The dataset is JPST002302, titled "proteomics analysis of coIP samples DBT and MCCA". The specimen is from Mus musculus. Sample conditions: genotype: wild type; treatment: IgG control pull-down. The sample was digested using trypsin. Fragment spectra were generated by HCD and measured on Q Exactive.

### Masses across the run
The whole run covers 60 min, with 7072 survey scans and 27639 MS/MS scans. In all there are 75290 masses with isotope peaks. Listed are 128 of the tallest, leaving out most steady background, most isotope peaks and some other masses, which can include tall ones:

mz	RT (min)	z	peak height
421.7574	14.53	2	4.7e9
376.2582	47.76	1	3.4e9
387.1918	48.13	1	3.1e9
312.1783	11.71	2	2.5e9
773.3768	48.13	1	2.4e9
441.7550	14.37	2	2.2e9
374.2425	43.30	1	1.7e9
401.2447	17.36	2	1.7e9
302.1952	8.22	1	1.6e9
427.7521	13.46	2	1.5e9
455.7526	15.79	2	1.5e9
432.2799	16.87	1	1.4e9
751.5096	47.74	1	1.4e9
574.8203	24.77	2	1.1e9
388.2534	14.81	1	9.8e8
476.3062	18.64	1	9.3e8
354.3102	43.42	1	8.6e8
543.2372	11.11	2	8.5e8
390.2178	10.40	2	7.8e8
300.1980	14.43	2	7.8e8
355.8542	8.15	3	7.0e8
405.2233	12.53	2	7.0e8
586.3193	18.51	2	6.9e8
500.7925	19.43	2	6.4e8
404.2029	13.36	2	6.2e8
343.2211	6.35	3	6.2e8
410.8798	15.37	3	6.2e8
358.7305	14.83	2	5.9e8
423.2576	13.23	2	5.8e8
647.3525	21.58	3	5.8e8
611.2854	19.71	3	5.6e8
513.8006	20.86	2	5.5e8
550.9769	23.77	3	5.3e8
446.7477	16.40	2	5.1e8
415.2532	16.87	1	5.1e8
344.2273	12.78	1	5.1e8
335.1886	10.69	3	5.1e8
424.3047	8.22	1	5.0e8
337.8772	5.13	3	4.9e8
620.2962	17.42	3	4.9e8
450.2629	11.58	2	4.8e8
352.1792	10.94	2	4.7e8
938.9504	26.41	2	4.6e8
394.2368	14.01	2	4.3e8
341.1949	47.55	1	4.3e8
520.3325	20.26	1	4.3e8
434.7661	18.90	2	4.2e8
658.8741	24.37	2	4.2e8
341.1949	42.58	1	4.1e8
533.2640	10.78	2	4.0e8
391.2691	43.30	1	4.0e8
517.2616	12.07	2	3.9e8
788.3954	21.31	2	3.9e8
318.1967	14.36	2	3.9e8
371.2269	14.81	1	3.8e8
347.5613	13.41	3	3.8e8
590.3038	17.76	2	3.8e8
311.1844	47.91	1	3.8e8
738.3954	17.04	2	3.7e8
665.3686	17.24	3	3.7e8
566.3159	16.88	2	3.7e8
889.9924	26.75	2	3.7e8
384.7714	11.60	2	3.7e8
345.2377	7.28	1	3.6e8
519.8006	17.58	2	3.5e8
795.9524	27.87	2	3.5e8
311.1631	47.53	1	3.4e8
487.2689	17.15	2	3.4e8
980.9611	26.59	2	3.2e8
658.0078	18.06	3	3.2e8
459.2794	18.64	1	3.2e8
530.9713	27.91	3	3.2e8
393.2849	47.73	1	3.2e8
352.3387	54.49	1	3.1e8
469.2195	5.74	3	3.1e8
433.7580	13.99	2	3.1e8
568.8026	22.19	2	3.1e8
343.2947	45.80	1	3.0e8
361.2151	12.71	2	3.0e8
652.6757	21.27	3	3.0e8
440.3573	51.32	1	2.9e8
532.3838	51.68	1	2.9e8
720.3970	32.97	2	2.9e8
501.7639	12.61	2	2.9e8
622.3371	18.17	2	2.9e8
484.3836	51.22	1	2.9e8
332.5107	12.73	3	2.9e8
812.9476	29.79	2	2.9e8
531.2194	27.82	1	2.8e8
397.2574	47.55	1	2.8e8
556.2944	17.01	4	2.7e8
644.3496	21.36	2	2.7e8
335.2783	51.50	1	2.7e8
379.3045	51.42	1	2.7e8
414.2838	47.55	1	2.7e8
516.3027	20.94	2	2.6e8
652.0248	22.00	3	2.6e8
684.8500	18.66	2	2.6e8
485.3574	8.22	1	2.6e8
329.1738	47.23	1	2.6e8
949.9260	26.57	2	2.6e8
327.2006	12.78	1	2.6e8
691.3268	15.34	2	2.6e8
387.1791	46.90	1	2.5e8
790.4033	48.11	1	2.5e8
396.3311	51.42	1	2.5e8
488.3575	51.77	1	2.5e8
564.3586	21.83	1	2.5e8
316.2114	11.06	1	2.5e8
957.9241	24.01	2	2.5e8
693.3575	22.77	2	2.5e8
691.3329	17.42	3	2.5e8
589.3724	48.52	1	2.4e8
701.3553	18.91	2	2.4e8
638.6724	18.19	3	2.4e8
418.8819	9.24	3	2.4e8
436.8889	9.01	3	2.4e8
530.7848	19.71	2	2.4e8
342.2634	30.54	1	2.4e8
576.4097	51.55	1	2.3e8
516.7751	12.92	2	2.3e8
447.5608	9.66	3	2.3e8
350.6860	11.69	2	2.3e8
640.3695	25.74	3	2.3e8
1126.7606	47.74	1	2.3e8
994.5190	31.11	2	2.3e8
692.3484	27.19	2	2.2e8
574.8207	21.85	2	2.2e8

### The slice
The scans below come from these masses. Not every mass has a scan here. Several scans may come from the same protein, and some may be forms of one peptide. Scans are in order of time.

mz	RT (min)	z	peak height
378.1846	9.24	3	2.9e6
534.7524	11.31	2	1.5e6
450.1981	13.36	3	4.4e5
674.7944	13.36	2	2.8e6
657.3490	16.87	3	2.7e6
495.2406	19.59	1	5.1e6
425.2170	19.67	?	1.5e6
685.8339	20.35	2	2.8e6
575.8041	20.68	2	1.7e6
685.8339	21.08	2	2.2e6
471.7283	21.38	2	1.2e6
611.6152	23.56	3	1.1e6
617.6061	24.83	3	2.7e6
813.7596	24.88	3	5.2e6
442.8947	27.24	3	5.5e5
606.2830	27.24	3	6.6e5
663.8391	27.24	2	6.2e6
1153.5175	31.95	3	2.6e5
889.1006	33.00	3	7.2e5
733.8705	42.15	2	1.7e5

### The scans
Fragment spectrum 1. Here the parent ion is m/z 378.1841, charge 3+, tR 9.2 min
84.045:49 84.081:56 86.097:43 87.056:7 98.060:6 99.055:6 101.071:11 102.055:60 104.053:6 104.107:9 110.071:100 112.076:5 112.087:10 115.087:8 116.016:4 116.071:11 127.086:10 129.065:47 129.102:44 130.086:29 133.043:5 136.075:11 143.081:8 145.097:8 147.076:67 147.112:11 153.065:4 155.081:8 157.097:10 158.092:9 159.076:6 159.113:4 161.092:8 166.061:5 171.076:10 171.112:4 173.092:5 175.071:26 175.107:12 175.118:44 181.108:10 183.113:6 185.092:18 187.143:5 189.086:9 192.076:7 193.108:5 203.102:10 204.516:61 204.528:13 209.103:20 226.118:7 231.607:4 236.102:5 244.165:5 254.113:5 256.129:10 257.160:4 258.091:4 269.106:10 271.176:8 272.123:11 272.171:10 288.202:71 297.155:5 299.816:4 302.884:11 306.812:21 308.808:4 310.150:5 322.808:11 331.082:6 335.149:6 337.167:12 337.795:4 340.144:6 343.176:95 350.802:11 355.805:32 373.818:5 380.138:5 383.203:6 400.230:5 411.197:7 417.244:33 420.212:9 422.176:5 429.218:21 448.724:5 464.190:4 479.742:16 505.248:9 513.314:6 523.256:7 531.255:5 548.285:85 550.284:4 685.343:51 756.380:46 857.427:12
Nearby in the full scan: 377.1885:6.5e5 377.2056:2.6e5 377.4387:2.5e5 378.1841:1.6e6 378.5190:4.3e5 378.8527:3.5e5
Fragment annotation: 110.071 (immonium H), 343.176 (y5²⁺), 548.285 (y4), 288.202 (y2), 147.076 (a2), 102.055 (immonium E), 685.343 (y5), 84.045 (immonium E-H2O), 756.380 (y6), 175.118 (y1), 86.097 (immonium L/I), 417.244 (y3), 175.071 (b2), 429.218 (y7²⁺), 209.103 (int AH), 185.092 (int TT-H2O), 479.742 (y8²⁺), 175.107 (int TT-CO), 857.427 (y7), 181.108 (int AH-CO), 112.087 (immonium R-NH3), 203.102 (int TT), 269.106 (int HM), 171.076 (int ST-H2O), 158.092 (y1-NH3), 189.086 (int ST), 420.212 (y7-H2O²⁺), 271.176 (y2-NH3), 161.092 (int ST-CO), 145.097 (int TA-CO), 155.081 (int TA-H2O), 523.256 (y9²⁺), 411.197 (int TTAH), 104.053 (immonium M), 340.144 (int AHM), 310.150 (int TAH), 173.092 (int TA), 531.255 (y4-NH3)
Sequence: SSTTAHMELR (favoured, 75%); else something else (outside chance, 25%)

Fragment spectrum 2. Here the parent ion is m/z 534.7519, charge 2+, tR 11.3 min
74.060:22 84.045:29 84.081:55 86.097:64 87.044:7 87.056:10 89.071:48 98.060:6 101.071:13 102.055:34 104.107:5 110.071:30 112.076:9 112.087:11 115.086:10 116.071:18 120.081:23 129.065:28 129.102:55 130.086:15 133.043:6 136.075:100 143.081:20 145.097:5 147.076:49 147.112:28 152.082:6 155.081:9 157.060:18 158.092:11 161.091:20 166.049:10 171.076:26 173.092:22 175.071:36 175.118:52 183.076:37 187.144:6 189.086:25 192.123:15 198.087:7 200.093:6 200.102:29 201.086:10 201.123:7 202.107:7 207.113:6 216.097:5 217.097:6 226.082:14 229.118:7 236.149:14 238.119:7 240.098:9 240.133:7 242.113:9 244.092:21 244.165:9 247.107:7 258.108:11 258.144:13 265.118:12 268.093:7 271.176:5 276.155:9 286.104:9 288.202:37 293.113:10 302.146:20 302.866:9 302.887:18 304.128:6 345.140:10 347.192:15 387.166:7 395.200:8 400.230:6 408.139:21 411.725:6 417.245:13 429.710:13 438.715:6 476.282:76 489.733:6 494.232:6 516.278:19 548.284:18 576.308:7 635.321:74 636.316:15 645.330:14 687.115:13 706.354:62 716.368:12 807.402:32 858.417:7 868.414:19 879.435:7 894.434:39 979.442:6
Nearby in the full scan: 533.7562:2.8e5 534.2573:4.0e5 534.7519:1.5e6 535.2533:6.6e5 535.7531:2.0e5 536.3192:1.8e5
Fragment annotation: 635.321 (y5), 86.097 (immonium L/I), 706.354 (y6), 175.118 (y1), 147.076 (a2), 894.434 (y8), 288.202 (y2), 175.071 (b2), 102.055 (immonium E), 807.402 (y7), 84.045 (immonium E-H2O), 74.060 (immonium T), 244.092 (b3-H2O), 548.284 (y4), 157.060 (b2-H2O), 417.245 (y3), 158.092 (y1-NH3), 112.087 (immonium R-NH3), 345.140 (b4-H2O), 395.200 (y7-H2O²⁺), 438.715 (y8-H2O²⁺), 271.176 (y2-NH3)
Sequence: SSSTASMELR (favoured, 75%); else something else (outside chance, 25%)

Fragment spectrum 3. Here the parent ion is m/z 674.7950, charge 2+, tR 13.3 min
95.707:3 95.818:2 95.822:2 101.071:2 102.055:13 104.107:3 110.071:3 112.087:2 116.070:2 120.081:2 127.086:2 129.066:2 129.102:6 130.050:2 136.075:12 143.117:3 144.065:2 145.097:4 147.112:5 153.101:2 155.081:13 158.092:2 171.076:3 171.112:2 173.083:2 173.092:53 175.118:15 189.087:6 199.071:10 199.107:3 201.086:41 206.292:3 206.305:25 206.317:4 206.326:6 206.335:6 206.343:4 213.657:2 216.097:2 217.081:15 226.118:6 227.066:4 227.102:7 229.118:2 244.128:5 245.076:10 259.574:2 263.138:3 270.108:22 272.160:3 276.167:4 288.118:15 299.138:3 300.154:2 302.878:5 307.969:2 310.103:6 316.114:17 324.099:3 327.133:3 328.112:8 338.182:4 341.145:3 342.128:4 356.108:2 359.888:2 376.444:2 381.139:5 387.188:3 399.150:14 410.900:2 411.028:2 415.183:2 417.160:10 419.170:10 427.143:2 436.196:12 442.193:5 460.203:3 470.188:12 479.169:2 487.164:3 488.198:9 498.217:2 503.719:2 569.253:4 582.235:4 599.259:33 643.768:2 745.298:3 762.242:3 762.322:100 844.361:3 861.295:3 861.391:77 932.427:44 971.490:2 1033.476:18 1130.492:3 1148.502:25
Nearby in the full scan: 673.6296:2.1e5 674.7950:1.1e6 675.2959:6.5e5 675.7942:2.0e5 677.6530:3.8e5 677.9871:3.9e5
Fragment annotation: 762.322 (y5), 173.092 (a2), 932.427 (y7), 201.086 (b2), 599.259 (y4), 1148.502 (y9), 1033.476 (y8), 316.114 (b3), 175.118 (y1), 217.081 (int DT), 288.118 (a3), 399.150 (b4-H2O), 102.055 (immonium E), 136.075 (immonium Y), 436.196 (y3), 417.160 (b4), 419.170 (y3-NH3), 245.076 (int ED), 199.071 (int DT-H2O), 189.087 (int DT-CO), 276.167 (y2), 582.235 (y4-NH3), 227.066 (int ED-H2O), 569.253 (b6-H2O), 272.160 (int TGI), 1130.492 (y9-H2O), 487.164 (int YYC(cam)), 387.188 (int DTGI), 745.298 (y5-NH3), 327.133 (int YY), 324.099 (int YC(cam)), 299.138 (int YY-CO), 143.117 (int GI-CO), 158.092 (y1-NH3), 112.087 (immonium R-NH3), 171.112 (int GI)
Sequence: AEDTGIYYC(cam)TR (secure, 99%)

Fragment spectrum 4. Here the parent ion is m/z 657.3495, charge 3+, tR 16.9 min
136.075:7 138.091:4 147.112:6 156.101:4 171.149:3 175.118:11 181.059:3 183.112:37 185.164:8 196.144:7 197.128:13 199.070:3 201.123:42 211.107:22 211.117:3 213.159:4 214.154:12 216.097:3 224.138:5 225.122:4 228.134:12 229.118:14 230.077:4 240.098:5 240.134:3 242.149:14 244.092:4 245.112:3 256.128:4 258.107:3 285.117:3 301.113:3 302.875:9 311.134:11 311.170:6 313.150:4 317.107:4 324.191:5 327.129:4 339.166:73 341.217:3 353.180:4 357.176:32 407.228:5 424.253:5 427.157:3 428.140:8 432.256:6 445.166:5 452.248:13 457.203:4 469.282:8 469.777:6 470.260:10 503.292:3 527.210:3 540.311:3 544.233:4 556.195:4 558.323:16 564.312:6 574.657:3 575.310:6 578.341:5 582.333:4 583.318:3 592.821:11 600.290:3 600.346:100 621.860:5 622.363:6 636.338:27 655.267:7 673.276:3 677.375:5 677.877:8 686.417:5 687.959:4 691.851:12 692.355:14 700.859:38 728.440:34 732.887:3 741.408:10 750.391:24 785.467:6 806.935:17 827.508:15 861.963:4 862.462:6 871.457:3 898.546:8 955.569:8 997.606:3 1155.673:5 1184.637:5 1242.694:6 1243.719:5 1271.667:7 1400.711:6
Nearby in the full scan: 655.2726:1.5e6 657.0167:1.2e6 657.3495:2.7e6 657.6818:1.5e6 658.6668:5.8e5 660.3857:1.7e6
Fragment annotation: 558.323 (y6), 197.128 (b2), 741.408 (y15-NH3²⁺), 677.877 (y14-NH3²⁺+i), 147.112 (y1), 1242.694 (y13), 622.363 (y13²⁺+i), 1155.673 (y12), 677.375 (y14-NH3²⁺), 578.341 (y12²⁺), 621.860 (y13²⁺), 686.417 (y7), 540.311 (y6-H2O)
Sequence: PVQM(ox)QQSGAELVKPGASVK (uncertain, 40%); else something else (uncertain, 60%)

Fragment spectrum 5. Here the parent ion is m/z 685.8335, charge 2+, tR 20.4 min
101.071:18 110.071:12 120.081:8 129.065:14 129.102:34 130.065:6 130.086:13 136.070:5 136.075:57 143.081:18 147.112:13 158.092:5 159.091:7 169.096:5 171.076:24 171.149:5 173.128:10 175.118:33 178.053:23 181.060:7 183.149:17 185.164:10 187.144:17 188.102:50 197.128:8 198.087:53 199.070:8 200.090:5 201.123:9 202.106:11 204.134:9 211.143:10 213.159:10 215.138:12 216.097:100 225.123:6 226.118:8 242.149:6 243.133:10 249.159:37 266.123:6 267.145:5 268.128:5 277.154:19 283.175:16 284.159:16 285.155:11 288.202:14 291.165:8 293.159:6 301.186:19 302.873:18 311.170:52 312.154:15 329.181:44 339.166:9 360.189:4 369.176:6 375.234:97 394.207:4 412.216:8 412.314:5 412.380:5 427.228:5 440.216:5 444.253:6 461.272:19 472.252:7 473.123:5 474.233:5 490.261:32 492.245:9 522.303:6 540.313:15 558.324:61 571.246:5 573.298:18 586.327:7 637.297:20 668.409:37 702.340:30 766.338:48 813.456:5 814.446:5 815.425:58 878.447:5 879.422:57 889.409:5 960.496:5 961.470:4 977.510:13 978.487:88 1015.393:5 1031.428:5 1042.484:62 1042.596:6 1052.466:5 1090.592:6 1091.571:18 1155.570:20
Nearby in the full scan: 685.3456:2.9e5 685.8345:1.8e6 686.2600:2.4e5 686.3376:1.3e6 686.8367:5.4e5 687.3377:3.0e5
Fragment annotation: 216.097 (b2), 375.234 (y3), 978.487 (y8-CH4SO), 1042.484 (y8), 815.425 (y7-CH4SO), 879.422 (y7), 136.075 (immonium Y), 198.087 (b2-H2O), 311.170 (b3-H2O), 188.102 (a2), 766.338 (y6), 329.181 (b3), 249.159 (int LY-CO), 175.118 (y1), 490.261 (y4), 702.340 (y6-CH4SO), 637.297 (y5), 1155.570 (y9), 277.154 (int LY), 301.186 (a3), 1091.571 (y9-CH4SO), 573.298 (y5-CH4SO), 187.144 (int TL-CO), 312.154 (b3-NH3), 288.202 (y2), 215.138 (int TL), 173.128 (int SL-CO), 243.133 (int LE), 492.245 (b4), 201.123 (int SL), 197.128 (int TL-H2O), 199.070 (b2-NH3), 472.252 (y4-H2O), 225.123 (int LE-H2O), 440.216 (y7²⁺), 158.092 (y1-NH3), 474.233 (b4-H2O)
Sequence: NTLYLEM(ox)S(fo)SLR (favoured, 75%); else NTLYLEM(ox)SS(fo)LR (outside chance, 15%)

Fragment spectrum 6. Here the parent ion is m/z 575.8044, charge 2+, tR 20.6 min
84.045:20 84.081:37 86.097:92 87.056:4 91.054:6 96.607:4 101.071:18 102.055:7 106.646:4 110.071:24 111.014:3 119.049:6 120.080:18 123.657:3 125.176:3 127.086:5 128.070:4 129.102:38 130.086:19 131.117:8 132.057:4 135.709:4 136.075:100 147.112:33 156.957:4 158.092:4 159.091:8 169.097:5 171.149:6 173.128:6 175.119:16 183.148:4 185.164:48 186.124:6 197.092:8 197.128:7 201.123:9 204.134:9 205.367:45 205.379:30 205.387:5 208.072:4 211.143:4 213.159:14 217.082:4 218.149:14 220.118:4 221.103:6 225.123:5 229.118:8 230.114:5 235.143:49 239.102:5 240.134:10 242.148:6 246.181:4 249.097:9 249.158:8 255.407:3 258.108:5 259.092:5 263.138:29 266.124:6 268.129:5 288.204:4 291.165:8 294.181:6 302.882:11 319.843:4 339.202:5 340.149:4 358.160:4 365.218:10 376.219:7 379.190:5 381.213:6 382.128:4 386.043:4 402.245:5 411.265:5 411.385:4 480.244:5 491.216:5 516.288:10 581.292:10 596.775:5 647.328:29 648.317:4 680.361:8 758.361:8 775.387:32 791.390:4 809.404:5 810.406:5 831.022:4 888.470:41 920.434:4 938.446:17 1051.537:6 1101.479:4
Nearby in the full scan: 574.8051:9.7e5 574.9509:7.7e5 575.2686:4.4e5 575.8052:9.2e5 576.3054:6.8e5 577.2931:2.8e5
Fragment annotation: 136.075 (immonium Y), 86.097 (immonium L/I), 235.143 (a2), 888.470 (y7), 775.387 (y6), 263.138 (b2), 647.328 (y5), 84.045 (immonium Q-NH3), 101.071 (immonium Q), 175.119 (y1), 516.288 (y4), 758.361 (y6-NH3), 376.219 (b3), 1051.537 (y8), 402.245 (y3), 87.056 (immonium N), 288.204 (y2), 158.092 (y1-NH3)
Sequence: VYLQMNNLR (probable, 90%); else VYLQMNNIR (outside chance, 5%)

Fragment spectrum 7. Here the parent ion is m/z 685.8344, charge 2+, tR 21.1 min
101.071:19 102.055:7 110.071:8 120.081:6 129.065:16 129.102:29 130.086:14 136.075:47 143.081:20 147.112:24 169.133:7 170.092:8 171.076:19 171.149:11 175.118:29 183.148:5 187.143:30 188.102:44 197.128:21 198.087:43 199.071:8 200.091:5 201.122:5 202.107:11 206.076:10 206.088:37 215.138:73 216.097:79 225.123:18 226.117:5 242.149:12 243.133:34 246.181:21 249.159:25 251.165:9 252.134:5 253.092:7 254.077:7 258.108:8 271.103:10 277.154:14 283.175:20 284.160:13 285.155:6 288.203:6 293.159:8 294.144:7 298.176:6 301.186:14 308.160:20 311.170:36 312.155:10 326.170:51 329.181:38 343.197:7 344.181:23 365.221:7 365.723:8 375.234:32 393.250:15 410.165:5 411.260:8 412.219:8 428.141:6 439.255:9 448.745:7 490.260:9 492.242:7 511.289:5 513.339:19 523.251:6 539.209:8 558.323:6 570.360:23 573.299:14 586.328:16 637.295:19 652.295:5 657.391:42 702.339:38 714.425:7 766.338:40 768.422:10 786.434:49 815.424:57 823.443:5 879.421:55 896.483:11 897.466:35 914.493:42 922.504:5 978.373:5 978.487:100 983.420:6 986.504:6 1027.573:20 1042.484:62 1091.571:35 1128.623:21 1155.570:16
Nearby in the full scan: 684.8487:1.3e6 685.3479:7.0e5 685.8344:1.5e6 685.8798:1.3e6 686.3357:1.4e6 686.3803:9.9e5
Fragment annotation: 978.487 (y8-CH4SO), 216.097 (b2), 1042.484 (y8), 815.424 (y7-CH4SO), 879.421 (y7), 136.075 (immonium Y), 188.102 (a2), 198.087 (b2-H2O), 766.338 (y6), 702.339 (y6-CH4SO), 329.181 (b3), 311.170 (b3-H2O), 1091.571 (y9-CH4SO), 375.234 (y3), 175.118 (y1), 637.295 (y5), 1155.570 (y9), 573.299 (y5-CH4SO), 301.186 (a3), 312.155 (b3-NH3), 490.260 (y4), 199.071 (b2-NH3), 492.242 (b4), 102.055 (immonium E), 288.203 (y2)
Sequence: NTLYLEM(ox)S(fo)SLR (favoured, 80%); else NTLYLEM(ox)SS(fo)LR (outside chance, 10%)

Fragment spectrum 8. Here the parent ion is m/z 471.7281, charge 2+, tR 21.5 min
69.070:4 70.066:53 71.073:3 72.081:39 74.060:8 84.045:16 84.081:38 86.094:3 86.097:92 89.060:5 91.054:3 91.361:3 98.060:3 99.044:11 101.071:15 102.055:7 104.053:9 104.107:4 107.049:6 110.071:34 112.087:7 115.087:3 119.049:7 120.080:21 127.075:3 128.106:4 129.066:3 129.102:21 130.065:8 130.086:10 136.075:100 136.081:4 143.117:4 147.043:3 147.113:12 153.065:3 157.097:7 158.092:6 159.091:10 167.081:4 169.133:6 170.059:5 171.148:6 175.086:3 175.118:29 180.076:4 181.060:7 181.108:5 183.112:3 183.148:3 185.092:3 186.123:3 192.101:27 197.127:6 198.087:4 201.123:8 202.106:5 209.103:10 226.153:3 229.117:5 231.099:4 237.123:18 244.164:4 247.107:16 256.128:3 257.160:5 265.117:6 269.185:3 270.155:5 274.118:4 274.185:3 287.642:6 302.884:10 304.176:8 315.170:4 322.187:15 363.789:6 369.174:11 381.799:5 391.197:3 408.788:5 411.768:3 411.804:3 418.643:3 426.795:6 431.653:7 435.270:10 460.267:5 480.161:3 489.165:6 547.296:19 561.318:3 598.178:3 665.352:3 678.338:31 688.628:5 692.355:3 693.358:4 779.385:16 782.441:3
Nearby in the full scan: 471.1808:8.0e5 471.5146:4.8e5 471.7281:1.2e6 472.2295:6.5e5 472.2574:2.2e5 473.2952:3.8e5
Fragment annotation: 136.075 (immonium Y), 72.081 (immonium V), 678.338 (y5), 175.118 (y1), 547.296 (y4), 237.123 (a2), 779.385 (y6), 247.107 (b2-H2O), 159.091 (immonium W), 104.053 (immonium M), 74.060 (immonium T), 112.087 (immonium R-NH3), 265.117 (b2), 158.092 (y1-NH3), 460.267 (y3), 257.160 (y2-NH3), 274.185 (y2)
Sequence: YTMSWVR (secure, 99%)

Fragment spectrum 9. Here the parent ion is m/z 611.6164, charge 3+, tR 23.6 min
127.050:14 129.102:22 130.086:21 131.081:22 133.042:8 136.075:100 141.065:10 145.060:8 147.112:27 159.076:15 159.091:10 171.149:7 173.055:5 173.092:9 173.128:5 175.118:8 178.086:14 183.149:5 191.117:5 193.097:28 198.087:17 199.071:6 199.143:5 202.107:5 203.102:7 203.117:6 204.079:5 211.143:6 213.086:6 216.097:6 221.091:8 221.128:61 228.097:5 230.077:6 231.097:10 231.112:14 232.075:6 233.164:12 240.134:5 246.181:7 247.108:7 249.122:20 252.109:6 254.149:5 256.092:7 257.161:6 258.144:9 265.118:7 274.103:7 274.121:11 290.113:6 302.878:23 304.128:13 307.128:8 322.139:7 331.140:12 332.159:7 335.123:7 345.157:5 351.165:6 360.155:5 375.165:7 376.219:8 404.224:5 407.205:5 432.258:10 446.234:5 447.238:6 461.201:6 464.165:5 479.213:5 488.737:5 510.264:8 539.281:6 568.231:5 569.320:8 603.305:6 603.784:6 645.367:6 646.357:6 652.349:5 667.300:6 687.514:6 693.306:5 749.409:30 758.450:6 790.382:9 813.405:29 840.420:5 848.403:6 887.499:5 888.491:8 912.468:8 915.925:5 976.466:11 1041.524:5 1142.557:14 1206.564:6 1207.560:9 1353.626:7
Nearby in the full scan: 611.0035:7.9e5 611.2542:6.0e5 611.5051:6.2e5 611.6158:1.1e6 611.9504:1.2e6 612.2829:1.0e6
Fragment annotation: 136.075 (immonium Y), 749.409 (y6-CH4SO), 813.405 (y6), 147.112 (y1), 129.102 (y1-H2O), 131.081 (a2), 130.086 (y1-NH3), 198.087 (b3-H2O), 159.076 (b2), 1142.557 (y9-CH4SO), 304.128 (int GYT-H2O), 976.466 (y7), 159.091 (immonium W), 432.258 (y3), 141.065 (b2-H2O), 1207.560 (y9+i), 912.468 (y7-CH4SO), 569.320 (y4), 246.181 (y2), 1353.626 (y10), 322.139 (int GYT), 1206.564 (y9), 603.784 (y9²⁺), 667.300 (int PM(ox)HWV), 216.097 (b3), 479.213 (int TFTE), 568.231 (int PM(ox)HW), 407.205 (y6²⁺), 488.737 (y7²⁺)
Sequence: ASGYTFTEYPM(ox)HWVK (secure, 99%)

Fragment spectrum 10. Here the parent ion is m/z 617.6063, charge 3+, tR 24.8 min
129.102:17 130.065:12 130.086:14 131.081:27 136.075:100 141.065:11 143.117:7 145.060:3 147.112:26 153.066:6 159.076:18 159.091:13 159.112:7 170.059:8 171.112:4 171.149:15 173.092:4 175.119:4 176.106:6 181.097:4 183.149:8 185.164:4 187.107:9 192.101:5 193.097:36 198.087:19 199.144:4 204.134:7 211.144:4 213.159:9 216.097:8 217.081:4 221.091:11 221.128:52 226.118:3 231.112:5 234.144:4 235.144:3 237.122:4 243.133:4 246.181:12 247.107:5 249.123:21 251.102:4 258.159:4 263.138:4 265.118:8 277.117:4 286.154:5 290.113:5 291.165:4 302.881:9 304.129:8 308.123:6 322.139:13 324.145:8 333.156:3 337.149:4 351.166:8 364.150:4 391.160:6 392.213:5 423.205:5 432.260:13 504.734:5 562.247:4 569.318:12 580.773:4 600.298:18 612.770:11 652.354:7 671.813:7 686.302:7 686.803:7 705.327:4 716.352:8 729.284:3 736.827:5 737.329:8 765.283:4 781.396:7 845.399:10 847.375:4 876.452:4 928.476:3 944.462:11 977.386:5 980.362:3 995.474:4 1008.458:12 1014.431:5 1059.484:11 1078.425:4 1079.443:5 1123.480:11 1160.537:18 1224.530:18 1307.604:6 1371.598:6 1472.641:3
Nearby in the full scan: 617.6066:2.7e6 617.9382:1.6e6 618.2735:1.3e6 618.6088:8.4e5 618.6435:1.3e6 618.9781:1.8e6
Fragment annotation: 136.075 (immonium Y), 221.128 (int TF-CO), 193.097 (int GY-CO), 131.081 (a2), 147.112 (y1), 249.123 (int TF), 198.087 (b3-H2O), 159.076 (b2), 1224.530 (y9), 1160.537 (y9-CH4SO), 129.102 (y1-H2O), 130.086 (y1-NH3), 159.091 (immonium W), 432.260 (y3), 322.139 (int GYT), 246.181 (y2), 569.318 (y4), 1008.458 (y7), 1123.480 (y8), 944.462 (y7-CH4SO), 141.065 (b2-H2O), 612.770 (y9²⁺), 1059.484 (y8-CH4SO), 221.091 (int GY), 845.399 (y6), 304.129 (int GYT-H2O), 737.329 (y11²⁺+i), 265.118 (int YT), 324.145 (int HW), 716.352 (y5), 216.097 (b3), 686.803 (y10²⁺+i), 686.302 (y10²⁺), 781.396 (y6-CH4SO), 652.354 (y5-CH4SO), 1307.604 (y10-CH4SO), 1371.598 (y10), 308.123 (int SGY), 286.154 (int WV), 247.107 (int YT-H2O), 423.205 (y6²⁺), 736.827 (y11²⁺), 290.113 (int SGY-H2O), 231.112 (int TF-H2O), 504.734 (y7²⁺), 217.081 (int TD), 580.773 (y9-CH4SO²⁺), 258.159 (int WV-CO), 237.122 (int YT-CO), 364.150 (int FTD), 562.247 (y8²⁺), 1472.641 (y11), 145.060 (int SG)
Sequence: ASGYTFTDYEM(ox)HWVK (secure, 99%)

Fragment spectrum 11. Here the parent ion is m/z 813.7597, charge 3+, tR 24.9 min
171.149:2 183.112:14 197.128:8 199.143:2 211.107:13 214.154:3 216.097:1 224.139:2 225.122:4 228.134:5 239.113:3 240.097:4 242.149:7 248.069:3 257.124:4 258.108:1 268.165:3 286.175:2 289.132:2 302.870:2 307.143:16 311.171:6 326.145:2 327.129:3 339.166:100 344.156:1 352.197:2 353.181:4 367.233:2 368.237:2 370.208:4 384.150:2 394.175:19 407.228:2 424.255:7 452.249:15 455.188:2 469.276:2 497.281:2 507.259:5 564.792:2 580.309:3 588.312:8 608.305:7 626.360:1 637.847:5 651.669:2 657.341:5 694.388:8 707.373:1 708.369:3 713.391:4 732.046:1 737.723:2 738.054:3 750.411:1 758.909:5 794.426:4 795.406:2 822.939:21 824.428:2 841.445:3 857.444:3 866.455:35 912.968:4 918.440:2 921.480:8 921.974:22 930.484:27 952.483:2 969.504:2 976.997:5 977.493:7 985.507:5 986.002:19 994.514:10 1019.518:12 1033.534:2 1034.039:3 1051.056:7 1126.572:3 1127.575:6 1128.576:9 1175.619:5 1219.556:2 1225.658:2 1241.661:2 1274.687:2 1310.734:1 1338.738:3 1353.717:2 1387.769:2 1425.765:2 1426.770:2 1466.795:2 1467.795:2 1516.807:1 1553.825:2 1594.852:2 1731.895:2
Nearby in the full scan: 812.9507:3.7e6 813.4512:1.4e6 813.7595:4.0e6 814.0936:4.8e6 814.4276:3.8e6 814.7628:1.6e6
Fragment annotation: 339.166 (b3), 866.455 (y17²⁺), 930.484 (y18²⁺), 921.974 (y18-NH3²⁺), 822.939 (y16²⁺), 986.002 (y19-NH3²⁺), 394.175 (y3), 307.143 (y2), 452.249 (b4), 183.112 (a2), 211.107 (b2), 1019.518 (y10), 994.514 (y19²⁺), 694.388 (y13²⁺), 588.312 (y11²⁺), 921.480 (y18-H2O²⁺), 1051.056 (y20²⁺), 242.149 (int QL), 608.305 (y5), 424.255 (a4), 311.171 (a3), 637.847 (y12²⁺), 507.259 (y4), 985.507 (y19-H2O²⁺), 758.909 (y14²⁺), 228.134 (int VQ), 1175.619 (y11), 794.426 (y15²⁺), 370.208 (int QLQ), 257.124 (int QQ), 240.097 (int GAE-H2O), 857.444 (y17-H2O²⁺), 708.369 (b6), 580.309 (b5), 214.154 (int QL-CO), 248.069 (int SC(cam)), 289.132 (y2-H2O), 1731.895 (y17), 1274.687 (y12), 469.276 (int VQLQ), 1387.769 (y13), 326.145 (int QQS-H2O), 258.108 (int GAE), 216.097 (int QS), 1516.807 (y14), 707.373 (y6), 344.156 (int QQS)
Sequence: (pyro)-QVQLQQSGAELVRPGASVTLSC(cam)K (secure, 99%)

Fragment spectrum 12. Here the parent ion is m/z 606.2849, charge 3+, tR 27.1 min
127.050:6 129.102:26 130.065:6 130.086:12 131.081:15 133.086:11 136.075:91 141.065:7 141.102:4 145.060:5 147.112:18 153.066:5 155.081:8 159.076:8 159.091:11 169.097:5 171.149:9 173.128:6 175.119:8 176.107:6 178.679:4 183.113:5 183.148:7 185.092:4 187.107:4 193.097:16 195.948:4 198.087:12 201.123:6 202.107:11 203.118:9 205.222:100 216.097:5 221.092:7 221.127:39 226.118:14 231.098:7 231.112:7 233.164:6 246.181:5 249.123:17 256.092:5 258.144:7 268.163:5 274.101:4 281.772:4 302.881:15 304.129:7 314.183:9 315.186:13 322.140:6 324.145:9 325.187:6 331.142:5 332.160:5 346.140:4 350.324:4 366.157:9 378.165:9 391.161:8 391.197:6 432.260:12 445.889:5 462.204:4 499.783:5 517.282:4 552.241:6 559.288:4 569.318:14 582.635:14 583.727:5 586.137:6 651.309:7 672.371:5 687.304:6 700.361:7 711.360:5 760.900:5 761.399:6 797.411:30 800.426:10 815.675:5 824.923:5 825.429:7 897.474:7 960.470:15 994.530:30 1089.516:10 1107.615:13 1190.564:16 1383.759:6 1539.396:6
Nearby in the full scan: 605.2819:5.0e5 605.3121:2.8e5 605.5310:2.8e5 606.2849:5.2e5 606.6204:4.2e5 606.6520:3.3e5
Compared with scan 9, the neutral mass is about 15.99 Da lighter. Recurring here: that scan's b2, b3, y1, y2, y3 and y4. Moved by the same mass: scan 9's y6 to 797.411, y7 to 960.470, y9 to 1190.564.
Fragment annotation: 136.075 (immonium Y), 797.411 (y6), 129.102 (y1-H2O), 147.112 (y1), 1190.564 (y9), 960.470 (y7), 131.081 (a2), 569.318 (y4), 130.086 (y1-NH3), 432.260 (y3), 198.087 (b3-H2O), 159.091 (immonium W), 1089.516 (y8), 378.165 (int FTE), 366.157 (int PMH), 159.076 (b2), 700.361 (y5), 651.309 (int PMHWV), 141.065 (b2-H2O), 304.129 (int GYT-H2O), 322.140 (int GYT), 552.241 (int PMHW), 216.097 (b3), 246.181 (y2)
Sequence: ASGYTFTEYPMHWVK (secure, 99%)

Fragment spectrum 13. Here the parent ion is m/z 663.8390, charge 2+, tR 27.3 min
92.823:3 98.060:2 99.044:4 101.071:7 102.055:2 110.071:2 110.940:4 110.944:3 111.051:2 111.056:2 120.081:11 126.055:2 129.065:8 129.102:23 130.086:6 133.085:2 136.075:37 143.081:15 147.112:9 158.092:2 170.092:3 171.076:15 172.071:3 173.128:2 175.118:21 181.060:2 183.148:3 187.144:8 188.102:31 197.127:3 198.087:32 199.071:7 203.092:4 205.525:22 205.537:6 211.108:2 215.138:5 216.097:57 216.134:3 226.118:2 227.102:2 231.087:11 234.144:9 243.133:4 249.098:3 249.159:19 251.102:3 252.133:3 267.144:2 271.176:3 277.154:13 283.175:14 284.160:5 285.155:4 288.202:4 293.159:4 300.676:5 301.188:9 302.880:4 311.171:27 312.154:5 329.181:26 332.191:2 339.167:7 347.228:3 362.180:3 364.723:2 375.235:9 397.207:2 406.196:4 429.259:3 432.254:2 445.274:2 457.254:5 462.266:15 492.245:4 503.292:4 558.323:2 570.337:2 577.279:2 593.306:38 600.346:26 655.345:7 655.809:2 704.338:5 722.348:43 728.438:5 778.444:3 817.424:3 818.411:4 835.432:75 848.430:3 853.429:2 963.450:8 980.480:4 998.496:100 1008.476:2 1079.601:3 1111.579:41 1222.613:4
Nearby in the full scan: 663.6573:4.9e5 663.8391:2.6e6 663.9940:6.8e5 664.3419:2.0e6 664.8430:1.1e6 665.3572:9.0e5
Fragment annotation: 998.496 (y8), 835.432 (y7), 216.097 (b2), 722.348 (y6), 1111.579 (y9), 593.306 (y5), 136.075 (immonium Y), 198.087 (b2-H2O), 188.102 (a2), 311.171 (b3-H2O), 329.181 (b3), 175.118 (y1), 249.159 (int LY-CO), 462.266 (y4), 277.154 (int LY), 375.235 (y3), 301.188 (a3), 187.144 (int TL-CO), 199.071 (b2-NH3), 215.138 (int TL), 704.338 (y6-H2O), 312.154 (b3-NH3), 406.196 (int YLE), 492.245 (b4), 818.411 (y7-NH3), 288.202 (y2), 980.480 (y8-H2O), 243.133 (int LE), 197.127 (int TL-H2O), 271.176 (y2-NH3), 817.424 (y7-H2O), 158.092 (y1-NH3), 102.055 (immonium E)
Sequence: NTLYLEMSSLR (secure, 99%)

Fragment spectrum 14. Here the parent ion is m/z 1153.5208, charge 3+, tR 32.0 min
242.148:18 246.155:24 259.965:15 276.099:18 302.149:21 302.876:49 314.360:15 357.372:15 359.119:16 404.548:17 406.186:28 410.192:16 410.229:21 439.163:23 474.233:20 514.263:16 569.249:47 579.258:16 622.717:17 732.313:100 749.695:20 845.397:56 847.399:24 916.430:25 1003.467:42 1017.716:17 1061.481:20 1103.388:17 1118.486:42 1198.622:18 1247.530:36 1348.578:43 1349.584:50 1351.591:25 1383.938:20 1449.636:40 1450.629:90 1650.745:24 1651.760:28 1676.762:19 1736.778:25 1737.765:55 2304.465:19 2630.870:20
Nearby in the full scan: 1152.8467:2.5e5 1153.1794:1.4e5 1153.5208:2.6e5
Fragment annotation: 732.313 (y5), 1450.629 (y12+i), 845.397 (y6), 1349.584 (y11+i), 569.249 (y4), 1348.578 (y11), 1003.467 (y8), 1118.486 (y9), 1449.636 (y12), 1247.530 (y10), 406.186 (y3), 1736.778 (y15), 916.430 (y7), 246.155 (y2), 439.163 (int YM(ox)Q), 302.149 (b3-H2O), 474.233 (b5-H2O), 276.099 (int M(ox)Q), 242.148 (int QL)
Sequence: ATFTADTSSNTAYM(ox)QLSSLTTEDSAIYYC(cam)AR as its M+3 isotope (probable, 85%); else something else (outside chance, 15%)

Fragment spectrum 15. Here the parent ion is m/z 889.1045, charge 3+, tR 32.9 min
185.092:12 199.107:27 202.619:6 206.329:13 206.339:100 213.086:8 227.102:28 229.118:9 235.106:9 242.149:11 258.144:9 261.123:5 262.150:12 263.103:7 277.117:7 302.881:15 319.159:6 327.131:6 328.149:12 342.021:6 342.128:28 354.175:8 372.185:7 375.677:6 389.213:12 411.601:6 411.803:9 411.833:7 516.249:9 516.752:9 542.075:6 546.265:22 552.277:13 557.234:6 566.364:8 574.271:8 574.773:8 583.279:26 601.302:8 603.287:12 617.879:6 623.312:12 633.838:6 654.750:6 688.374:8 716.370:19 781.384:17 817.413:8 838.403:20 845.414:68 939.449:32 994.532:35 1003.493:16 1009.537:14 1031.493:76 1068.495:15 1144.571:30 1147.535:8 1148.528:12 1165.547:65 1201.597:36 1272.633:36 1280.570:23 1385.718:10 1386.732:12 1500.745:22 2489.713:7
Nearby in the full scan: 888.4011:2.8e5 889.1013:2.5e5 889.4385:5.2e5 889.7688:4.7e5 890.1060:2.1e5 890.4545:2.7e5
Fragment annotation: 1031.493 (b9), 845.414 (b8), 1165.547 (y11), 1272.633 (b12), 1201.597 (b11), 939.449 (y9), 1144.571 (b10), 342.128 (int DPE), 227.102 (int PE), 199.107 (int TP), 583.279 (y11²⁺), 1280.570 (y12), 1500.745 (b14), 546.265 (b5), 838.403 (y8), 716.370 (b7), 781.384 (y7), 1003.493 (a9), 1068.495 (y10), 552.277 (y4), 623.312 (y5), 328.149 (int PET), 185.092 (a2), 1148.528 (y11-NH3), 603.287 (b6), 1386.732 (b13+i), 389.213 (y3), 242.149 (int IGA), 1385.718 (b13), 229.118 (int ID), 235.106 (int AY), 516.752 (b9²⁺+i), 516.249 (b9²⁺), 258.144 (y2-NH3), 601.302 (b11²⁺), 688.374 (a7), 574.773 (y11-H2O²⁺+i), 213.086 (b2), 1147.535 (y11-H2O), 574.271 (y11-H2O²⁺), 817.413 (a8), 372.185 (y3-NH3)
Sequence: (pyro)-QTPVHGLEWIGAIDPETGGTAYNQK (secure, 99%)

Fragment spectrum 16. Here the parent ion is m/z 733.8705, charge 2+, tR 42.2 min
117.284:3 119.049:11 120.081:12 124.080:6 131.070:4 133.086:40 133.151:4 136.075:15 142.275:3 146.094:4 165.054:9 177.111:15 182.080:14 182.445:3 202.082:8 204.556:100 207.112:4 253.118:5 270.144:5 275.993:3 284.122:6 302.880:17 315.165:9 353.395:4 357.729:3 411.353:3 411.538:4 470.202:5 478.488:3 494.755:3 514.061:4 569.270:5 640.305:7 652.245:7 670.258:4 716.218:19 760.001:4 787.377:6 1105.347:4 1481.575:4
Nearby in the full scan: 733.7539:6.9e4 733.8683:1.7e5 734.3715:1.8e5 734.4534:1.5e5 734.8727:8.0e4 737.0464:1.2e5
Fragment annotation: 136.075 (immonium Y), 182.080 (y1), 120.081 (immonium F), 640.305 (b6), 787.377 (b7), 284.122 (b3), 569.270 (b5), 253.118 (y2), 470.202 (b4)
Sequence: GPEWVAFISNLAY (secure, 99%)

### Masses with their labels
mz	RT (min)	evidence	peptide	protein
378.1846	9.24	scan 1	SSTTAHMELR (uncertain)	-
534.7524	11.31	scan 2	SSSTASMELR (uncertain)	-
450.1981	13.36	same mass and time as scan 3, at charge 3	AEDTGIYYC(cam)TR	Igh
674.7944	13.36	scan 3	AEDTGIYYC(cam)TR	Igh
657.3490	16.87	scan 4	PVQM(ox)QQSGAELVKPGASVK (only a guess)	-
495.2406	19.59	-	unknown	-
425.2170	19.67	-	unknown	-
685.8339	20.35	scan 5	NTLYLEM(ox)S(fo)SLR (site uncertain)	Ighv5-15
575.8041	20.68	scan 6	VYLQMNNLR	Igh
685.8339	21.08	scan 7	NTLYLEM(ox)S(fo)SLR (site uncertain)	Ighv5-15
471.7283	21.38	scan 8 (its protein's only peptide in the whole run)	YTMSWVR	Ighv5-9 (rests on one peptide)
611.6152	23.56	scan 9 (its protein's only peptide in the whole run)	ASGYTFTEYPM(ox)HWVK	Ighv9-1 (rests on one peptide)
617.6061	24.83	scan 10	ASGYTFTDYEM(ox)HWVK	Ighv1-15
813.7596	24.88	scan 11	(pyro)-QVQLQQSGAELVRPGASVTLSC(cam)K	Ighv1-15
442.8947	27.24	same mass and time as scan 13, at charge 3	NTLYLEMSSLR	Ighv5-15
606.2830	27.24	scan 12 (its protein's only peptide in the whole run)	ASGYTFTEYPMHWVK	Ighv9-1 (rests on one peptide)
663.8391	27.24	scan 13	NTLYLEMSSLR	Ighv5-15
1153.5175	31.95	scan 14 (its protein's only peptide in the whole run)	ATFTADTSSNTAYM(ox)QLSSLTTEDSAIYYC(cam)AR as its M+3 isotope	Ighv1-9 (rests on one peptide)
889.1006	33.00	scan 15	(pyro)-QTPVHGLEWIGAIDPETGGTAYNQK	Ighv1-15
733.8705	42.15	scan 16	GPEWVAFISNLAY	Ighv5-15

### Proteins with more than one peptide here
- Scans 3 and 6: 2 peptides of Igh protein (Igh, Q80ZI7). These scans cover residues 100-119 of its 487 residues.
- Scans 5, 7, 13 and 16: 2 peptides of Immunoglobulin heavy variable 5-15 (Ighv5-15, A0A0A6YWC7). These scans cover residues 63-75 and 96-106 of its 117 residues.
- Scans 10, 11 and 15: 3 peptides of Immunoglobulin heavy variable 1-15 (Ighv1-15, A0A0A6YXA5). These scans cover residues 20-82 of its 117 residues.